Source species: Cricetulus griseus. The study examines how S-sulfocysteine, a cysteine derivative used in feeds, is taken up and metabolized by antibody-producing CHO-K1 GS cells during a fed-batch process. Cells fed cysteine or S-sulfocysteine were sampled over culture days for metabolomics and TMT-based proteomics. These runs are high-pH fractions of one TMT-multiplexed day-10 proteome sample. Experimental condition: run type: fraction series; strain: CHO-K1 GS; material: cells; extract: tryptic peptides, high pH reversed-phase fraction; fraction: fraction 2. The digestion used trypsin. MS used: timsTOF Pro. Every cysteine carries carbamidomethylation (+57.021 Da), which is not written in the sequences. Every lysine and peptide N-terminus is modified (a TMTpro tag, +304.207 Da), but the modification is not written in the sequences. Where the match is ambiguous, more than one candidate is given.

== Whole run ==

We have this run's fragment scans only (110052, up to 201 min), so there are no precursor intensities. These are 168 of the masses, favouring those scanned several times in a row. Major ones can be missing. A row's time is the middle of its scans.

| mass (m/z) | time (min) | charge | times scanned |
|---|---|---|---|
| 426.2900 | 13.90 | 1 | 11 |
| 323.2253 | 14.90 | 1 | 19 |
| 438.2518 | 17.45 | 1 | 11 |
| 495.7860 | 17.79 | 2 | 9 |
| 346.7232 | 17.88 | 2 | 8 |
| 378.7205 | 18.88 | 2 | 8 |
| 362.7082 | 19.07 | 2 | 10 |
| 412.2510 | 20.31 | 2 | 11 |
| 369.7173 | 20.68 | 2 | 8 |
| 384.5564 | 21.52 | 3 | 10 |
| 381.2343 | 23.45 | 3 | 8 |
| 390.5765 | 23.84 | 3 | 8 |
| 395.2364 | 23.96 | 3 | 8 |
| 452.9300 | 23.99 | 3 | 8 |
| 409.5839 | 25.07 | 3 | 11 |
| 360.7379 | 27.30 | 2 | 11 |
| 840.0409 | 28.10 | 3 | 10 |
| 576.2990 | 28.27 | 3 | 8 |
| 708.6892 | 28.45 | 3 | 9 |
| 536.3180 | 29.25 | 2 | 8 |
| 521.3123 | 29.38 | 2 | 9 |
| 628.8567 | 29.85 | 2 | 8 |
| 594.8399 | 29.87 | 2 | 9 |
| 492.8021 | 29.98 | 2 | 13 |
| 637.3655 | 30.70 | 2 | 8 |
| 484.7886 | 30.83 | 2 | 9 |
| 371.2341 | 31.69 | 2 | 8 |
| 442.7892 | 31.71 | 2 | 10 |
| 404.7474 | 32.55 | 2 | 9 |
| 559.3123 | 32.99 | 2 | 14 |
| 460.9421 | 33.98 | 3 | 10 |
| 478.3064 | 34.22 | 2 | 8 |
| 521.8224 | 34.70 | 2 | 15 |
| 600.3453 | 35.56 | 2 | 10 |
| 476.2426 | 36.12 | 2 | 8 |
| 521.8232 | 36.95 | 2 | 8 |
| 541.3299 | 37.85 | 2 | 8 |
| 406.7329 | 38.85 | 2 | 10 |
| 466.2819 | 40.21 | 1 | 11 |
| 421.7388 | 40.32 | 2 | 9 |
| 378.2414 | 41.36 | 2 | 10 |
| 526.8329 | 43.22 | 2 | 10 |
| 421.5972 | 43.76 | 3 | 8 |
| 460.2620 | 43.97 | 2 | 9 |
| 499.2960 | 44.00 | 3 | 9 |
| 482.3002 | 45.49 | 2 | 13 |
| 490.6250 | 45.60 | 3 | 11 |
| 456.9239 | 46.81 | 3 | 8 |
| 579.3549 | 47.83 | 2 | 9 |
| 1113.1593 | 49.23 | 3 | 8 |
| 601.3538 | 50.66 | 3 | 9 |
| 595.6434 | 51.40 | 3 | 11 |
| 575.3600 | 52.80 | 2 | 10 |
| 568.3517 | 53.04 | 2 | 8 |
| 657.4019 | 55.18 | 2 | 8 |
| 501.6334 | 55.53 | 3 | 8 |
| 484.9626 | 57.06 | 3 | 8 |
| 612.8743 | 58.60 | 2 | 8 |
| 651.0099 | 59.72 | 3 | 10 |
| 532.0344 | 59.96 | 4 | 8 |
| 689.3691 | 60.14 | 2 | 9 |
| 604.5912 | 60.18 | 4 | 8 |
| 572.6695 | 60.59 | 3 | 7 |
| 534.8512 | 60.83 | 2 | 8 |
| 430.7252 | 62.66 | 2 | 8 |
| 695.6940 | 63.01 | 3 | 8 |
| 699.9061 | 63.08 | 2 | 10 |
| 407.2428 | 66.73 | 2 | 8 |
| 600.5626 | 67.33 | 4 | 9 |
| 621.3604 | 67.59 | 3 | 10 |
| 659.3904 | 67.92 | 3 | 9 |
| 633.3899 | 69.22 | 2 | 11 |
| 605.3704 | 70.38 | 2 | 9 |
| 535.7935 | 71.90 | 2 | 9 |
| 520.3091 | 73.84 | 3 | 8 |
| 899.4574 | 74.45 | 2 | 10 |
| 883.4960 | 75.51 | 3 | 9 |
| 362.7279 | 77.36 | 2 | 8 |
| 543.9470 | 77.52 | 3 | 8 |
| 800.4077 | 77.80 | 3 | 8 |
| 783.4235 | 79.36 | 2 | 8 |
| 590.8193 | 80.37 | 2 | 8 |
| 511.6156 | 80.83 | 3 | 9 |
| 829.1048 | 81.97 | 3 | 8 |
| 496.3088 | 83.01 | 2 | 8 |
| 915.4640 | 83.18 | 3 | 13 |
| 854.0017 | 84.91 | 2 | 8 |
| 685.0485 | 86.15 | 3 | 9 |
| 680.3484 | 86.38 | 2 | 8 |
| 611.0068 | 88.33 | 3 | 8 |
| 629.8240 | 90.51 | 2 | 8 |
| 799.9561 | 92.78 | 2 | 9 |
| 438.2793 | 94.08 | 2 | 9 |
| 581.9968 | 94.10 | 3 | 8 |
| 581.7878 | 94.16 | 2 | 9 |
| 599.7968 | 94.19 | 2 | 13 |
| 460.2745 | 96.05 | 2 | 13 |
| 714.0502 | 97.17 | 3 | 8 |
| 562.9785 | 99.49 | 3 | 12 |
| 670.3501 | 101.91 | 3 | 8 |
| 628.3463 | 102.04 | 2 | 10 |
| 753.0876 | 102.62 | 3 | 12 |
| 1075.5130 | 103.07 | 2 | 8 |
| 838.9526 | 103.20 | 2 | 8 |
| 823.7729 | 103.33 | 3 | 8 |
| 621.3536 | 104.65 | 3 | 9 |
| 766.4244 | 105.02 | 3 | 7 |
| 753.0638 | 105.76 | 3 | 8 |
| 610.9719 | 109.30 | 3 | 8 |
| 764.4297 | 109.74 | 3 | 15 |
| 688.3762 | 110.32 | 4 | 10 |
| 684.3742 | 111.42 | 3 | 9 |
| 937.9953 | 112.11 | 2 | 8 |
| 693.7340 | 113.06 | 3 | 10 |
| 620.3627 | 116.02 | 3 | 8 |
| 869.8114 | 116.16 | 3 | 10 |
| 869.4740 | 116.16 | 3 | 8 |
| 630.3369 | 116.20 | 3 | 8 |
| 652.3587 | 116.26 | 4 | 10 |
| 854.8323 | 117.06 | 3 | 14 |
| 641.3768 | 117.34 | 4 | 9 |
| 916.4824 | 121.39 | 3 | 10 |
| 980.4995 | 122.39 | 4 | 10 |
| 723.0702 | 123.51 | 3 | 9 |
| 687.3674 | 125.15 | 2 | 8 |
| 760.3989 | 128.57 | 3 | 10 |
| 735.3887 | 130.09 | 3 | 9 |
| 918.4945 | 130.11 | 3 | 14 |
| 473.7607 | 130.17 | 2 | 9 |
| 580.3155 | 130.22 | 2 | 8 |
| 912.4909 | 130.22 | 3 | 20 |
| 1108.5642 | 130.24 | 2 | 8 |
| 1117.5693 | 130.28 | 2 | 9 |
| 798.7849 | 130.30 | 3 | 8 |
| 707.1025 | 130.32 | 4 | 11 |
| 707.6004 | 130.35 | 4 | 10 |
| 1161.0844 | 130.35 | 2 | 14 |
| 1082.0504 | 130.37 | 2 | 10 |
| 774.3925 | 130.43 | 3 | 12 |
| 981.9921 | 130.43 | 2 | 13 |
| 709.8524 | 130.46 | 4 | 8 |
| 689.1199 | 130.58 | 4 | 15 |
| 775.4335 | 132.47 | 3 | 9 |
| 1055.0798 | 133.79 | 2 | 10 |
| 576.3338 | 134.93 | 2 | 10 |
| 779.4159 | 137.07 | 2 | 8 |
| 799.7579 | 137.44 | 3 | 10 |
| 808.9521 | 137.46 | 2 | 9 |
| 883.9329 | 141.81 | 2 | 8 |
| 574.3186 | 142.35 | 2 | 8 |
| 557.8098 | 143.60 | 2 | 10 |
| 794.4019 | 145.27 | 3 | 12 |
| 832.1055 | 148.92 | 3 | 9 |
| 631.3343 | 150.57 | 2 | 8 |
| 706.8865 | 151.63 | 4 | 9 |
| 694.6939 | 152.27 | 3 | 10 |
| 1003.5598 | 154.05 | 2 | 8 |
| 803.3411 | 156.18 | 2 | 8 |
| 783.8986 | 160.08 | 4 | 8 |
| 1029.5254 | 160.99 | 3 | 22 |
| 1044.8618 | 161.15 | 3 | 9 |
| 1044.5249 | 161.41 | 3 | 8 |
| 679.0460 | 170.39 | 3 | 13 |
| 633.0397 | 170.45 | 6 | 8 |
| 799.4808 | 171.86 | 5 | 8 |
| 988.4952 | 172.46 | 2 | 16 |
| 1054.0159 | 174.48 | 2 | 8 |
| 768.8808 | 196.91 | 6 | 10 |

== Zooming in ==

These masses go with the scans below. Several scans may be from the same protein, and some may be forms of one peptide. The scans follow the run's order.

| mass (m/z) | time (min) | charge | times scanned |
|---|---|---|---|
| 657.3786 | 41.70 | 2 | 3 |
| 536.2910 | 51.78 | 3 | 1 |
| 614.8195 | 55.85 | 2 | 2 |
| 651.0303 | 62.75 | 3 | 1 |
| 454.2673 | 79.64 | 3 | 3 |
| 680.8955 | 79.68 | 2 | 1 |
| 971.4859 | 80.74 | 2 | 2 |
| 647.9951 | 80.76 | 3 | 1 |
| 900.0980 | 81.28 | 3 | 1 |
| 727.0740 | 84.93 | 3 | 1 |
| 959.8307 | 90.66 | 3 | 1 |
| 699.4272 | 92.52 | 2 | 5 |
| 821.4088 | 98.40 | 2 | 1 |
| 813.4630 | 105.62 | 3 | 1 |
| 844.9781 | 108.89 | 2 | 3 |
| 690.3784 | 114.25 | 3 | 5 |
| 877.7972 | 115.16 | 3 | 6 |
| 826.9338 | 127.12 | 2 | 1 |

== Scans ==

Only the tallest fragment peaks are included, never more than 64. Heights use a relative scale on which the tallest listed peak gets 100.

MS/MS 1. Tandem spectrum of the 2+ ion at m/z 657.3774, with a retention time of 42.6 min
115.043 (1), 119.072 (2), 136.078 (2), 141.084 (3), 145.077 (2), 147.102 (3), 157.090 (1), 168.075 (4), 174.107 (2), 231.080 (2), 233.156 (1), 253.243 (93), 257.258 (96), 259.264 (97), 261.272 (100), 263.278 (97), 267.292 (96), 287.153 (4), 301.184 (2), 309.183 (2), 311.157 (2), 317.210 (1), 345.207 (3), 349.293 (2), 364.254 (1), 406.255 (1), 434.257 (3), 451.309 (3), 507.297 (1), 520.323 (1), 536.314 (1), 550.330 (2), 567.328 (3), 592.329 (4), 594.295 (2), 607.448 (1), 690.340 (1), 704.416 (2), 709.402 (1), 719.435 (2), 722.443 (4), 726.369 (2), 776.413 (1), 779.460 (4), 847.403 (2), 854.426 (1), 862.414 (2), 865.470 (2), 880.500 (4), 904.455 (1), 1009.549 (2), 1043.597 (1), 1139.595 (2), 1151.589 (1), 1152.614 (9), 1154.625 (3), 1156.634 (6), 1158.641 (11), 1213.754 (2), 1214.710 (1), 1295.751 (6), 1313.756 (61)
Labelled peaks: 434.257: b1; 592.329: b3; 722.443: y4; 776.413: b5; 779.460: y5; 880.500: y6; 1313.756: precursor
Peptide candidates:
* ETGPSSK	0.55
* none of these	0.45
Source protein: RNA-binding protein 10 (I79_004977, G3H3Y6), if the peptide is right

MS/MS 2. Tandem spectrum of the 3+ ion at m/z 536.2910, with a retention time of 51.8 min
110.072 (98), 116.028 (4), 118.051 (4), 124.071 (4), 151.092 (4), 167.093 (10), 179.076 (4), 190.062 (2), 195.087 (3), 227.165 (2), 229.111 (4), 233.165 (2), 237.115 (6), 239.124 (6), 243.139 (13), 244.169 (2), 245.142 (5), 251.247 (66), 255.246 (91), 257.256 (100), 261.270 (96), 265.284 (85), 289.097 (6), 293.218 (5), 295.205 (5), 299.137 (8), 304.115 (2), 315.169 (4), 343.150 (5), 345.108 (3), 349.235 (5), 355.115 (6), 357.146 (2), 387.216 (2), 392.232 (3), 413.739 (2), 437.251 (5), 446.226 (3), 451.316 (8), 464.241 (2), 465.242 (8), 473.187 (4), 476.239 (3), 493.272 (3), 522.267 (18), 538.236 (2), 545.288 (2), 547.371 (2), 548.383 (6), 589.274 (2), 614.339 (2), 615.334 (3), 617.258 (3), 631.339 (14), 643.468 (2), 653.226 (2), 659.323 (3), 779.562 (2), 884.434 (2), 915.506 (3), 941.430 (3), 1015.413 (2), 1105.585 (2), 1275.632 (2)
Labelled peaks: 110.072: immonium H; 437.251: a1; 451.316: y1; 465.242: b1; 522.267: b2; 548.383: y2; 631.339: a3; 659.323: b3
Peptide candidates:
* CGHLDGDPK	0.90
Source protein: Myotubularin related protein 6 (Mtmr6, A0A8C2M3Z5)

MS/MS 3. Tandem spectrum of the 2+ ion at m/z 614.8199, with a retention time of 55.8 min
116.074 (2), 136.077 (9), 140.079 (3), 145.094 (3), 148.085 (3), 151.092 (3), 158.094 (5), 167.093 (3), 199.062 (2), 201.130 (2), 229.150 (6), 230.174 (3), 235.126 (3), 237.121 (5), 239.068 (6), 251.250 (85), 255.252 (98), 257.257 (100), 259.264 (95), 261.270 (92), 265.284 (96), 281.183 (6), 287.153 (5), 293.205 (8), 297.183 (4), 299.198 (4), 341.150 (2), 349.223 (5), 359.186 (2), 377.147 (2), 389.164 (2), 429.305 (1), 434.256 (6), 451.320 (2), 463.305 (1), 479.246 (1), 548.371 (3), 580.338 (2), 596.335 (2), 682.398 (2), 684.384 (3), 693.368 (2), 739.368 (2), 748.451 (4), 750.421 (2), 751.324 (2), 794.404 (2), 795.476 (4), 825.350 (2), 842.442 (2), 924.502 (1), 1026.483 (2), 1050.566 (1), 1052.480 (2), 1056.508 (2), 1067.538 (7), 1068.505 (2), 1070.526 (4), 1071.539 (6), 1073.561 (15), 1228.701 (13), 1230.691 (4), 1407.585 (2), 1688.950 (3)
Labelled peaks: 136.077: immonium Y; 158.094: y1-NH3; 693.368: b3; 794.404: b4; 825.350: y6
Peptide candidates:
* VCETYPR	0.90
Source protein: Myotubularin related protein 6 (Mtmr6, A0A8C2M3Z5)

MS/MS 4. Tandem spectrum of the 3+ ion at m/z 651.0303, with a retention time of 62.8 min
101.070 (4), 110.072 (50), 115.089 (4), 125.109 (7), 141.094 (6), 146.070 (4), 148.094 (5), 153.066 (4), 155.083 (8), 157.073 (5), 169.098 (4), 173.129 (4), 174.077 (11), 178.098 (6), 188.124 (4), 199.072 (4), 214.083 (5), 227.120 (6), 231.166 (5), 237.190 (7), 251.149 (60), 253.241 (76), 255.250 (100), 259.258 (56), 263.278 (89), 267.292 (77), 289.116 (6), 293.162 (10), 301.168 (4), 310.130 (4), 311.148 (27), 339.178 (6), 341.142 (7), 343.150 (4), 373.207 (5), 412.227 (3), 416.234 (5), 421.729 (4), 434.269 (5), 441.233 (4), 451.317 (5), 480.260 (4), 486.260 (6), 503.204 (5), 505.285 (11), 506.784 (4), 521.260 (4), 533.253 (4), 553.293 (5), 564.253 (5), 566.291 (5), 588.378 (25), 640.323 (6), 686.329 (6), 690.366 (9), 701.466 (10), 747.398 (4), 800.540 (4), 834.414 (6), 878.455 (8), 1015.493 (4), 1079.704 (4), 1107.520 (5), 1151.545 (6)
Labelled peaks: 110.072: immonium H; 451.317: y1; 505.285: b2; 588.378: y2; 690.366: b4; 701.466: y3; 800.540: y4; 878.455: b6; 1151.545: b9
Peptide candidates:
* AEANTSSGEVIHK	0.90
Source protein: PH-interacting protein (Phip, A0A9J7GZL1)

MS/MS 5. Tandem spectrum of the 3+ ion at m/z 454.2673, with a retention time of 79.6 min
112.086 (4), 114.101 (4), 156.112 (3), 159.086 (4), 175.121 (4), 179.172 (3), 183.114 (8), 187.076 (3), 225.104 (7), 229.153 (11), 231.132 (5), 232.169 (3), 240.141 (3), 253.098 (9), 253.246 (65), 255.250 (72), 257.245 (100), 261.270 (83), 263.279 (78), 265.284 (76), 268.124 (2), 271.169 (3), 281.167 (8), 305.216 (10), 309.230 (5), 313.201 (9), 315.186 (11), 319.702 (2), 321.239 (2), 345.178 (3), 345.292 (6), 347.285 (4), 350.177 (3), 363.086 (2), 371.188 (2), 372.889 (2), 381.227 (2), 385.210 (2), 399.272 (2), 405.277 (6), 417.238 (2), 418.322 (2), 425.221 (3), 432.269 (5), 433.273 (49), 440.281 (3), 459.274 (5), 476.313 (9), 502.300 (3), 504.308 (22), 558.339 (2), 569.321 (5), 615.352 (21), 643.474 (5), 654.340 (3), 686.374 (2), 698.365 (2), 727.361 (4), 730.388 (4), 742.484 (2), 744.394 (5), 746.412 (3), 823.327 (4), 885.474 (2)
Labelled peaks: 112.086: immonium R-NH3; 175.121: y1; 305.216: tag ion; 405.277: a1; 433.273: b1; 459.274: y4; 476.313: a2; 504.308: b2; 558.339: y5; 615.352: y6; 727.361: y7-NH3; 744.394: y7
Peptide candidates:
* QAIEGVGNLR	0.99
Source protein: Transcription elongation factor SPT5 (Supt5h, A0A9J7GLD6)

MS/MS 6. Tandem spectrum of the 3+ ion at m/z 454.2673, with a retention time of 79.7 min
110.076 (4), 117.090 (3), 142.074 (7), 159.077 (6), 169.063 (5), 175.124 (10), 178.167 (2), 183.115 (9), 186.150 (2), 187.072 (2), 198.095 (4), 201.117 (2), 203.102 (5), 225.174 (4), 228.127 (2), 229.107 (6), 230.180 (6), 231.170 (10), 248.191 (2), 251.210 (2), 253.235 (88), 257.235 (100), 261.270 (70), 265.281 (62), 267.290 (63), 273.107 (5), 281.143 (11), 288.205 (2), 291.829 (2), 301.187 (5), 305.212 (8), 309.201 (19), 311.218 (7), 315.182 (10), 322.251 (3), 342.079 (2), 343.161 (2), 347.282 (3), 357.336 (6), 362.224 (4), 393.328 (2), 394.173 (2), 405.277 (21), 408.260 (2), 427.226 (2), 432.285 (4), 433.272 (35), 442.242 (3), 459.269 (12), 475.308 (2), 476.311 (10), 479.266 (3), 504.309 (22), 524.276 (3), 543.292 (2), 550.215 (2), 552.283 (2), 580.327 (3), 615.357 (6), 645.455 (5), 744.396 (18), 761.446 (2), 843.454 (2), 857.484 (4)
The same precursor as scan 5 and at about the same time. Shared peaks include that scan's b1, b2, y4, y6 and y7.
Labelled peaks: 288.205: y2; 305.212: tag ion; 405.277: a1; 433.272: b1; 442.242: y4-NH3; 459.269: y4; 476.311: a2; 504.309: b2; 615.357: y6; 744.396: y7; 857.484: y8
Peptide candidates:
* QAIEGVGNLR	0.99
Source protein: Transcription elongation factor SPT5 (Supt5h, A0A9J7GLD6)

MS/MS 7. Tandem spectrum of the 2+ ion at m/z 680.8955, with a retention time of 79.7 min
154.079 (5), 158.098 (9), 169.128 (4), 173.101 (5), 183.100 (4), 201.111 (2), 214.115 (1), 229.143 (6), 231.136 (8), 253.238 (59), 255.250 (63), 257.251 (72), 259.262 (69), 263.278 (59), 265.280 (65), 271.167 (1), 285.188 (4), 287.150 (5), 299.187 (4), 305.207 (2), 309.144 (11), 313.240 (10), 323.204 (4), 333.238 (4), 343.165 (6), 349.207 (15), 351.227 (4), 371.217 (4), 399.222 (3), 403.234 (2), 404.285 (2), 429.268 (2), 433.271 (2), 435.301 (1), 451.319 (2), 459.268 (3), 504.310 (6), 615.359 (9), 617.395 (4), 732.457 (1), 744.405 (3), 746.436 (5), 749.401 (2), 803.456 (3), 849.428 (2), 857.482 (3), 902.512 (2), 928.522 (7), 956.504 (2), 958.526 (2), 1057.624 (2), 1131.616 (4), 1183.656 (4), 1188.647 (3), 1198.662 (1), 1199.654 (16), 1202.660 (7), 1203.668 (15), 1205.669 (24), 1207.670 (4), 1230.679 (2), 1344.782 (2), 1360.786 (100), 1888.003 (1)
Same neutral mass as scan 5, at another charge and at about the same time. Shared peaks include scan 5's b1, b2, y4, y6 and y7.
Labelled peaks: 433.271: b1; 459.268: y4; 504.310: b2; 615.359: y6; 617.395: b3; 744.405: y7; 746.436: b4; 803.456: b5; 857.482: y8; 928.522: y9; 1360.786: precursor
Peptide candidates:
* QAIEGVGNLR	0.90
Source protein: Transcription elongation factor SPT5 (Supt5h, A0A9J7GLD6)

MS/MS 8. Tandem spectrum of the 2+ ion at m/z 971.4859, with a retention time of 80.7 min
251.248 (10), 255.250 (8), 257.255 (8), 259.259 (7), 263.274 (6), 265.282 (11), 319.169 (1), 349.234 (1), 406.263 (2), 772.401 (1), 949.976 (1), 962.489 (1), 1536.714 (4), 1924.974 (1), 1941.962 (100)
Labelled peaks: 319.169: y3; 406.263: b1; 772.401: y7; 962.489: precursor-H2O^2; 1536.714: y14; 1941.962: precursor
Peptide candidates:
* TPMYGSQTPLQDGSR	0.60
* none of these	0.40
Source protein: Transcription elongation factor SPT5 (Supt5h, A0A9J7GLD6), if the peptide is right

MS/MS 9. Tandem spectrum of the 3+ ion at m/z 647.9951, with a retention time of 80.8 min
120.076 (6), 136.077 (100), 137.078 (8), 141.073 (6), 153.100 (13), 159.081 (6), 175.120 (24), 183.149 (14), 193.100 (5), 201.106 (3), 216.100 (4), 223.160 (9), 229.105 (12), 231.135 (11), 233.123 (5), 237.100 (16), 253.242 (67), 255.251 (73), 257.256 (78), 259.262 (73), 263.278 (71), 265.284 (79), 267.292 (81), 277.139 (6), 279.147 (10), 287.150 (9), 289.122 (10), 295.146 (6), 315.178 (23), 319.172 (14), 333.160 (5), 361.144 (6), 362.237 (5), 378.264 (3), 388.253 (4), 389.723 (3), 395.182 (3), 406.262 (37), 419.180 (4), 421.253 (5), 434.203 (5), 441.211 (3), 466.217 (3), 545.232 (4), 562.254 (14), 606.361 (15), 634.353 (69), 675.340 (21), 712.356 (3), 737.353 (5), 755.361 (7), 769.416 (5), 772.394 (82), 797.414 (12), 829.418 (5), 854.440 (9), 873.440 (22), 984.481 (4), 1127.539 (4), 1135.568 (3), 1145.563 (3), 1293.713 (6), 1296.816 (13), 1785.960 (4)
Labelled peaks: 136.077: immonium Y; 175.120: y1; 319.172: y3; 378.264: a1; 406.262: b1; 434.203: y4; 545.232: y5-NH3; 562.254: y5; 606.361: a3; 634.353: b3; 675.340: y6; 755.361: y7-NH3; 772.394: y7; 797.414: b4; 854.440: b5; 873.440: y8; 984.481: y9-NH3; 1127.539: y11-H2O; 1145.563: y11
Peptide candidates:
* TPMYGSQTPLQDGSR	0.99
Source protein: Transcription elongation factor SPT5 (Supt5h, A0A9J7GLD6)

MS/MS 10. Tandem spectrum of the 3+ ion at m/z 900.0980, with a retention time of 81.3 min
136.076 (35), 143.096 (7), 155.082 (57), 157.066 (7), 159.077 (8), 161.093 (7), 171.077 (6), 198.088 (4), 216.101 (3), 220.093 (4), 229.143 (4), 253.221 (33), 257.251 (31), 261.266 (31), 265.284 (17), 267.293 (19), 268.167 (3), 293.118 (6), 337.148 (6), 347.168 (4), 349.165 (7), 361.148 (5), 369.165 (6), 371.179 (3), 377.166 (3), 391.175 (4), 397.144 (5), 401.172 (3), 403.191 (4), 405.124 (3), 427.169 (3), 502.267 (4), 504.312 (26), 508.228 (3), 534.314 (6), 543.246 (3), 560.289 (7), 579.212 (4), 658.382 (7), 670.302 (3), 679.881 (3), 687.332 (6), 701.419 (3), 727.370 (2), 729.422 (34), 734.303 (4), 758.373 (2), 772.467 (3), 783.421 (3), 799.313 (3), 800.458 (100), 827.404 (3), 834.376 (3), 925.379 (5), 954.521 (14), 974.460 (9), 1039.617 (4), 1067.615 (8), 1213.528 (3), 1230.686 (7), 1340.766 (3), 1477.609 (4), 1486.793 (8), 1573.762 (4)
Labelled peaks: 136.076: immonium Y; 220.093: y2; 268.167: int(PGL); 504.312: b2; 658.382: b4; 729.422: b5; 772.467: a6; 783.421: b6-NH3; 800.458: b6; 925.379: y10; 954.521: b8; 1039.617: a9; 1067.615: b9; 1230.686: b10; 1486.793: b12
Peptide candidates:
* AQPGAAPGLYQQSAEGSSSQGTTSN	0.90
Source protein: RNA-binding protein 10 (I79_004977, G3H3Y6)

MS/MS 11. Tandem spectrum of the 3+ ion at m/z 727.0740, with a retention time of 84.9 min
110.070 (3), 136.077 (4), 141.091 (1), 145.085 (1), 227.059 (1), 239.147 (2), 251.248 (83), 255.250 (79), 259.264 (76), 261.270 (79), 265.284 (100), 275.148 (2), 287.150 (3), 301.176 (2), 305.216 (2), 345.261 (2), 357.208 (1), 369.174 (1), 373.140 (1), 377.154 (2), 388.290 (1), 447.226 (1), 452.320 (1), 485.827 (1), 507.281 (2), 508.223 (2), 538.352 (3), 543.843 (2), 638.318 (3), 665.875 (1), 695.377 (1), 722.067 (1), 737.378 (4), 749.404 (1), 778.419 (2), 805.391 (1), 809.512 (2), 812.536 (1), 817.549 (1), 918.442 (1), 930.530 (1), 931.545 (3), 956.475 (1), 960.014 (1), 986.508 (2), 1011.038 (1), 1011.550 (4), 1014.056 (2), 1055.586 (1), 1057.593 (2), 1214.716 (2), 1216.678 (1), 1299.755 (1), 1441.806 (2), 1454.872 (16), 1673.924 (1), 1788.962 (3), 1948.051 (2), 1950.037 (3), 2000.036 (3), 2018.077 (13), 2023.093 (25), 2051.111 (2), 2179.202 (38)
Labelled peaks: 305.216: tag ion; 485.827: y3^2; 507.281: b2; 538.352: y2; 638.318: b3; 737.378: b4; 1214.716: y5; 2179.202: precursor
Peptide candidates:
* SDMVIDEDKSK	0.65
* none of these	0.35
Source protein: PC4 and SFRS1-interacting protein (Psip1, A0A061IJB5), if the peptide is right

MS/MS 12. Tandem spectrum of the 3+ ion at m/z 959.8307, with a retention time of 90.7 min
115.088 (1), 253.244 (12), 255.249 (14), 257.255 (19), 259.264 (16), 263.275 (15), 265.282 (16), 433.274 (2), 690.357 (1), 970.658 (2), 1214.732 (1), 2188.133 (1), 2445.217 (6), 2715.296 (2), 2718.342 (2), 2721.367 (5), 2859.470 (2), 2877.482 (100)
Labelled peaks: 433.274: b1; 690.357: b3; 970.658: y3; 1214.732: y5; 2188.133: y14; 2445.217: y16; 2877.482: precursor
Peptide candidates:
* QPCPSESDMVIDEDKSK	0.90
Source protein: PC4 and SFRS1-interacting protein (Psip1, A0A061IJB5)

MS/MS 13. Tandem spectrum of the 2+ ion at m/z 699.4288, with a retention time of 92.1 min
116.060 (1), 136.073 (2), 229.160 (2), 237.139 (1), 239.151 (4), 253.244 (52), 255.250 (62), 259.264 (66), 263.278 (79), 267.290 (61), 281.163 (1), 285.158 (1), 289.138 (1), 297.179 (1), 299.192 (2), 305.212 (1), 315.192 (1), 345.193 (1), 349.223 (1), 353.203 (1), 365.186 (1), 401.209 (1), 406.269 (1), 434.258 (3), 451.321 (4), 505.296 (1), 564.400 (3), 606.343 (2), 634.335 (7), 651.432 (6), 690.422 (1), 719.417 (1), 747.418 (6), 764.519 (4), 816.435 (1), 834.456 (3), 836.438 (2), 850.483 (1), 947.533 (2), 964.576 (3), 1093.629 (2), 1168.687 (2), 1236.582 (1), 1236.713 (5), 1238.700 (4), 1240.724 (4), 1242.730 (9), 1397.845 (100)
Labelled peaks: 305.212: tag ion; 406.269: a1; 434.258: b1; 451.321: y1; 505.296: b2; 564.400: y2; 606.343: a3; 634.335: b3; 651.432: y3; 690.422: precursor-H2O^2; 747.418: b4; 764.519: y4; 816.435: b5-H2O; 834.456: b5; 947.533: b6; 1397.845: precursor
Peptide candidates:
* EAELSLK	0.90
Source protein: PC4 and SFRS1-interacting protein (Psip1, A0A061IJB5)

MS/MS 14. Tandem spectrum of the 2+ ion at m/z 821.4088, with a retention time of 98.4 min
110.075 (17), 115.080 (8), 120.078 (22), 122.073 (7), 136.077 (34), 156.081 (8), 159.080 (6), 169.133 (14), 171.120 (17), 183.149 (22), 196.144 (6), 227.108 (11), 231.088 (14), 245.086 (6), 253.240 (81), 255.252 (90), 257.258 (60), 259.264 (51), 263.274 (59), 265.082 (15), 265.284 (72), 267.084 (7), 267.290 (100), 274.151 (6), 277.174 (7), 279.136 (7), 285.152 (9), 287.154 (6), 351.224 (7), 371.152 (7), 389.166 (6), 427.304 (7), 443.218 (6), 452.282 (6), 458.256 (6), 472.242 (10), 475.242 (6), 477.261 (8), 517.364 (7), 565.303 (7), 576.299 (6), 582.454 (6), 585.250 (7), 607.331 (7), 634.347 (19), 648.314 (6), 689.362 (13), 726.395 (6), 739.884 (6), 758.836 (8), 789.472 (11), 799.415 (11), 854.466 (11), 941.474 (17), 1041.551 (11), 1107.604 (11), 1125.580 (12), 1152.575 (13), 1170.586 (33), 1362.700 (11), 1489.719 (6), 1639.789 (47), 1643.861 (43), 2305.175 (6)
Labelled peaks: 136.077: immonium Y; 472.242: y4; 634.347: b3; 941.474: b6; 1152.575: b8-H2O; 1170.586: b8; 1362.700: b10-H2O
Peptide candidates:
* TPMYGSQTPLQD	0.30
* none of these	0.70
Source protein: Transcription elongation factor SPT5 (Supt5h, A0A9J7GLD6), if the peptide is right

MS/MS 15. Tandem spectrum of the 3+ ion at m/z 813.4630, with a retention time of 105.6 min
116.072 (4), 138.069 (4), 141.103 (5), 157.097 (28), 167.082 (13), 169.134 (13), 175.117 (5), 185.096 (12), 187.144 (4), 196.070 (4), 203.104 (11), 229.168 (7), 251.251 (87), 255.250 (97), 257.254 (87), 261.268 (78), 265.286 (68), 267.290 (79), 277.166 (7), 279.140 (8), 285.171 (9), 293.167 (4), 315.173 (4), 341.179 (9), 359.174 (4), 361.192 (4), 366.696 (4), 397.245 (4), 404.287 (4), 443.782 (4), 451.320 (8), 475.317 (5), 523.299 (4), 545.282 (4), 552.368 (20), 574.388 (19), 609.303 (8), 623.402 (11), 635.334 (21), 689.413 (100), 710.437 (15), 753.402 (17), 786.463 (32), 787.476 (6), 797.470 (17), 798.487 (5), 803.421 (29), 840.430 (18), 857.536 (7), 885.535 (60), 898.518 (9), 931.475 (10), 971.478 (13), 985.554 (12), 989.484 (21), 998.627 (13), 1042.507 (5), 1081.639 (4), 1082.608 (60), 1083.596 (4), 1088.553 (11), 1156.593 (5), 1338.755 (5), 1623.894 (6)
Labelled peaks: 404.287: b1; 451.320: y1; 475.317: b2; 552.368: y2; 574.388: b3; 623.402: y3; 689.413: b4; 710.437: y4; 786.463: b5; 797.470: y5; 857.536: a6; 885.535: b6; 898.518: y6; 985.554: y7; 998.627: b7; 1081.639: b8-H2O; 1082.608: y8; 1338.755: b10-H2O; 1623.894: b13-H2O
Peptide candidates:
* VAVDPVITEQPSTSSATK	0.99
Source protein: PH-interacting protein (Phip, A0A9J7GZL1)

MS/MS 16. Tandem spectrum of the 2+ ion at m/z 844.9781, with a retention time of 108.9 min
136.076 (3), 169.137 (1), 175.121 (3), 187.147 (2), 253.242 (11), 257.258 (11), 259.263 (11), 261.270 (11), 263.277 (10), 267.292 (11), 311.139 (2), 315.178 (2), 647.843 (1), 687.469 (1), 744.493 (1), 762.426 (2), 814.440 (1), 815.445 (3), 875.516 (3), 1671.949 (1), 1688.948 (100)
Labelled peaks: 175.121: y1; 762.426: b4; 814.440: y7; 875.516: b5; 1688.948: precursor
Peptide candidates:
* EQSLLPVNDTLR	0.90
Source protein: Myotubularin related protein 6 (Mtmr6, A0A8C2M3Z5)

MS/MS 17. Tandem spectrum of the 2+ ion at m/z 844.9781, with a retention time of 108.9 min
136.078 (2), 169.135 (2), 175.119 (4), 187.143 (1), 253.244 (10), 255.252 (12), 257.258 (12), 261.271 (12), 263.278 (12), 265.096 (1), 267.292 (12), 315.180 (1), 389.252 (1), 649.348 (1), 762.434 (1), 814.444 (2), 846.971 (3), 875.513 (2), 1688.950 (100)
Same precursor as scan 16 and at about the same time. The peaks in common include that scan's b4, b5, y1 and y7.
Labelled peaks: 175.119: y1; 389.252: y3; 649.348: b3; 762.434: b4; 814.444: y7; 875.513: b5; 1688.950: precursor
Peptide candidates:
* EQSLLPVNDTLR	0.90
Source protein: Myotubularin related protein 6 (Mtmr6, A0A8C2M3Z5)

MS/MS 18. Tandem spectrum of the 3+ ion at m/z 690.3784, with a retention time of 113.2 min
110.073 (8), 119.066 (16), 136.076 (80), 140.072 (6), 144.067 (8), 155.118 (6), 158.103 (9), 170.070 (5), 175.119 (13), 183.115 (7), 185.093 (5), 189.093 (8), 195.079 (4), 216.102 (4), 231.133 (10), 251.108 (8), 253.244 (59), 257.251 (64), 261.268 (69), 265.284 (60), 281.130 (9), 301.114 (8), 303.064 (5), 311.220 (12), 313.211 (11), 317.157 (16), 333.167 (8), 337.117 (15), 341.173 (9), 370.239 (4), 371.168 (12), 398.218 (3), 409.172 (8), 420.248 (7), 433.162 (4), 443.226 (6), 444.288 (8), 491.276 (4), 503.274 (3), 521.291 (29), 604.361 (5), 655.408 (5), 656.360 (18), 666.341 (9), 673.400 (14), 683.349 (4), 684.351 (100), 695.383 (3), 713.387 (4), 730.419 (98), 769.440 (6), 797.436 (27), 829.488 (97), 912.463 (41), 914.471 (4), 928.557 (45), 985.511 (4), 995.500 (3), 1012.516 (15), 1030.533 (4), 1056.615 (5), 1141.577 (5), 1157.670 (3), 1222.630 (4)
Labelled peaks: 136.076: immonium Y; 175.119: y1; 444.288: y4; 503.274: b2-H2O; 521.291: b2; 656.360: a3; 666.341: b3-H2O; 673.400: y6; 684.351: b3; 713.387: y7-NH3; 730.419: y7; 769.440: a4; 797.436: b4; 829.488: y8; 912.463: b5; 928.557: y9; 995.500: b6-H2O; 1056.615: y10; 1141.577: b7; 1157.670: y11; 1222.630: b8-H2O
Peptide candidates:
* DTYLDTQVVGQTGVIR	0.99
Source protein: Transcription elongation factor SPT5 (Supt5h, A0A9J7GLD6)

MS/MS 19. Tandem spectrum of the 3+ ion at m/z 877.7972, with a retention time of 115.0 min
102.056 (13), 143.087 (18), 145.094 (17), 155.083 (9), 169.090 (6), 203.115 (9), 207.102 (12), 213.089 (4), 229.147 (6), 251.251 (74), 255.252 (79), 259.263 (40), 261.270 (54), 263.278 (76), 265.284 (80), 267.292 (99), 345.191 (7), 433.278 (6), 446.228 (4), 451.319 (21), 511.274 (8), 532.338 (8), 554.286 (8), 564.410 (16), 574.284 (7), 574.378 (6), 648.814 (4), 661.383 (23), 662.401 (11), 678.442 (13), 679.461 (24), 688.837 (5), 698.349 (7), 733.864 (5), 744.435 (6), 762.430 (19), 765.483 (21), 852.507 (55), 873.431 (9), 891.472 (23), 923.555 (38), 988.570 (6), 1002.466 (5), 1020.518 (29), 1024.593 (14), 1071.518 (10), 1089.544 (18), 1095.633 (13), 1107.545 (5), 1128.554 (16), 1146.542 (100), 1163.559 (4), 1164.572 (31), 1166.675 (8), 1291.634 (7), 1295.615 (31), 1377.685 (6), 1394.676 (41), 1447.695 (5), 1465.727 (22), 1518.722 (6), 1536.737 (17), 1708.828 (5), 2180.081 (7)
Labelled peaks: 102.056: immonium E; 433.278: b1; 451.319: y1; 532.338: b2; 564.410: y2; 661.383: b3; 678.442: y3; 744.435: b4-H2O; 762.430: b4; 765.483: y4; 852.507: y5; 891.472: b5; 923.555: y6; 1020.518: b6; 1024.593: y7; 1089.544: b7-H2O; 1095.633: y8; 1107.545: b7; 1146.542: b8-H2O; 1164.572: b8; 1166.675: y9; 1295.615: b9; 1394.676: b10; 1447.695: b11-H2O; 1465.727: b11; 1518.722: b12-H2O; 1536.737: b12; 1708.828: b14
Peptide candidates:
* QVETEESGMVAAATASSNLK	0.99
Source protein: PC4 and SFRS1-interacting protein (Psip1, A0A061IJB5)

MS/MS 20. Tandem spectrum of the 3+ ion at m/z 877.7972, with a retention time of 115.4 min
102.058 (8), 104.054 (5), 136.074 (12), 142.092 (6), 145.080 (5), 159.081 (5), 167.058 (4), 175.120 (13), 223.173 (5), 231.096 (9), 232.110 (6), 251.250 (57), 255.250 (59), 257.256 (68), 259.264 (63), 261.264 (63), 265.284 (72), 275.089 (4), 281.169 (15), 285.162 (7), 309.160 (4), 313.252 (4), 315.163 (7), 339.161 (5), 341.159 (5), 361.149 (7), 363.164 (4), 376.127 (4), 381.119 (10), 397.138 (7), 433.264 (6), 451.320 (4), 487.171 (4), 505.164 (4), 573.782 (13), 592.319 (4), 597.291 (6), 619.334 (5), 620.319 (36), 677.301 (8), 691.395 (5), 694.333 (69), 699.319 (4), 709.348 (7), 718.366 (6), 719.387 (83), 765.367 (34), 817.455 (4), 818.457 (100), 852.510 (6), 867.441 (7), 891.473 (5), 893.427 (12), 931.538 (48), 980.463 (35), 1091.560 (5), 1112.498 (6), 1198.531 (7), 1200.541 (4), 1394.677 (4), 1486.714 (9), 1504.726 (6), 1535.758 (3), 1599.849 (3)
The same precursor as scan 19 and at about the same time. Shared peaks include scan 19's b5, b10, y1 and y5.
Labelled peaks: 104.054: immonium M; 451.320: y1; 852.510: y5; 891.473: b5; 1091.560: y19-NH3^2; 1394.677: b10
Peptide candidates:
* QVETEESGMVAAATASSNLK	0.60
* QKEQEQVMEAQERSFR	0.10
* none of these	0.30
More than one peptide fits the precursor and some of the fragments.
Source protein: PC4 and SFRS1-interacting protein (Psip1, A0A061IJB5), if the peptide is right
Further peaks fit a co-eluting peptide: DAEVVLCGGTESMSQAPYCVR (3+), giving 175.120: y1; 620.319: b3; 694.333: y5; 719.387: b4; 765.367: y6; 818.457: b5; 893.427: y7; 931.538: b6; 980.463: y8; 1198.531: y10

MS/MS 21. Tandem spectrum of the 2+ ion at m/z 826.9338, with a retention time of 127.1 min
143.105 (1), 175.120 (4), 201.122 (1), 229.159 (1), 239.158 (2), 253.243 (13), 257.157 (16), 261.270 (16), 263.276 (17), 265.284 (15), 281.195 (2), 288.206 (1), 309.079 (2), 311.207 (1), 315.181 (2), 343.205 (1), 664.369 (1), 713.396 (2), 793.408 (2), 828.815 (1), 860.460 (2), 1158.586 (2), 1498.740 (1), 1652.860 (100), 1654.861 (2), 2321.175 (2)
Labelled peaks: 175.120: y1; 288.206: y2; 664.369: b3; 713.396: y6; 793.408: b4; 860.460: y7; 1652.860: precursor
Peptide candidates:
* DMLEFPAQELR	0.90
Source protein: Transcription elongation factor SPT5 (Supt5h, A0A9J7GLD6)

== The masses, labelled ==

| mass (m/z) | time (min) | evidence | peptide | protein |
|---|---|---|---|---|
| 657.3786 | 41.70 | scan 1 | ETGPSSK (uncertain) | RNA-binding protein 10 (G3H3Y6), if the peptide is right |
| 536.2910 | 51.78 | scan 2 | CGHLDGDPK | Mtmr6 |
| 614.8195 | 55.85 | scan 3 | VCETYPR | Mtmr6 |
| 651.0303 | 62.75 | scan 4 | AEANTSSGEVIHK | Phip |
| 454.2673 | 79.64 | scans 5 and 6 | QAIEGVGNLR | Supt5h |
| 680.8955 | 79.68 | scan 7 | QAIEGVGNLR | Supt5h |
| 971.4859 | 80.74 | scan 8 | TPMYGSQTPLQDGSR (uncertain) | Supt5h, if the peptide is right |
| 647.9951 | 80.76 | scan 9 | TPMYGSQTPLQDGSR | Supt5h |
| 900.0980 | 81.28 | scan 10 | AQPGAAPGLYQQSAEGSSSQGTTSN | RNA-binding protein 10 (G3H3Y6) |
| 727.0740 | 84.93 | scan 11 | SDMVIDEDKSK (uncertain) | Psip1, if the peptide is right |
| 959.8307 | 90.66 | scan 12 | QPCPSESDMVIDEDKSK | Psip1 |
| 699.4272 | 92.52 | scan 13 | EAELSLK | Psip1 |
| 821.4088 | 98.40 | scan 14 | TPMYGSQTPLQD (only a guess) | Supt5h, if the peptide is right |
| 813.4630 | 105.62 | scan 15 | VAVDPVITEQPSTSSATK | Phip |
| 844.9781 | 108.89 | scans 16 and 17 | EQSLLPVNDTLR | Mtmr6 |
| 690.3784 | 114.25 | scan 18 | DTYLDTQVVGQTGVIR | Supt5h |
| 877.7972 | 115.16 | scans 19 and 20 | QVETEESGMVAAATASSNLK | Psip1 |
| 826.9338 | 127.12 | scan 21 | DMLEFPAQELR | Supt5h |

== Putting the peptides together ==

- Scans 2, 3, 16 and 17: 3 peptides of Myotubularin related protein 6 (Mtmr6, A0A8C2M3Z5). These scans cover residues 155-161, 421-429 and 605-616 of its 654 residues.
- Scans 4 and 15: 2 peptides of PH-interacting protein (Phip, A0A9J7GZL1). These scans cover residues 1609-1626 and 1743-1755 of its 1919 residues.
- Scans 5, 6, 7, 9, 18 and 21: 4 peptides of Transcription elongation factor SPT5 (Supt5h, A0A9J7GLD6). These scans cover residues 237-246, 459-469, 781-795 and 987-1002 of its 1085 residues. Scans 8 and 14 may belong here too.
- Scans 12, 13 and 19: 3 peptides of PC4 and SFRS1-interacting protein (Psip1, A0A061IJB5). These scans cover residues 155-174, 201-217 and 517-523 of its 529 residues. Scans 11 and 20 may belong here too.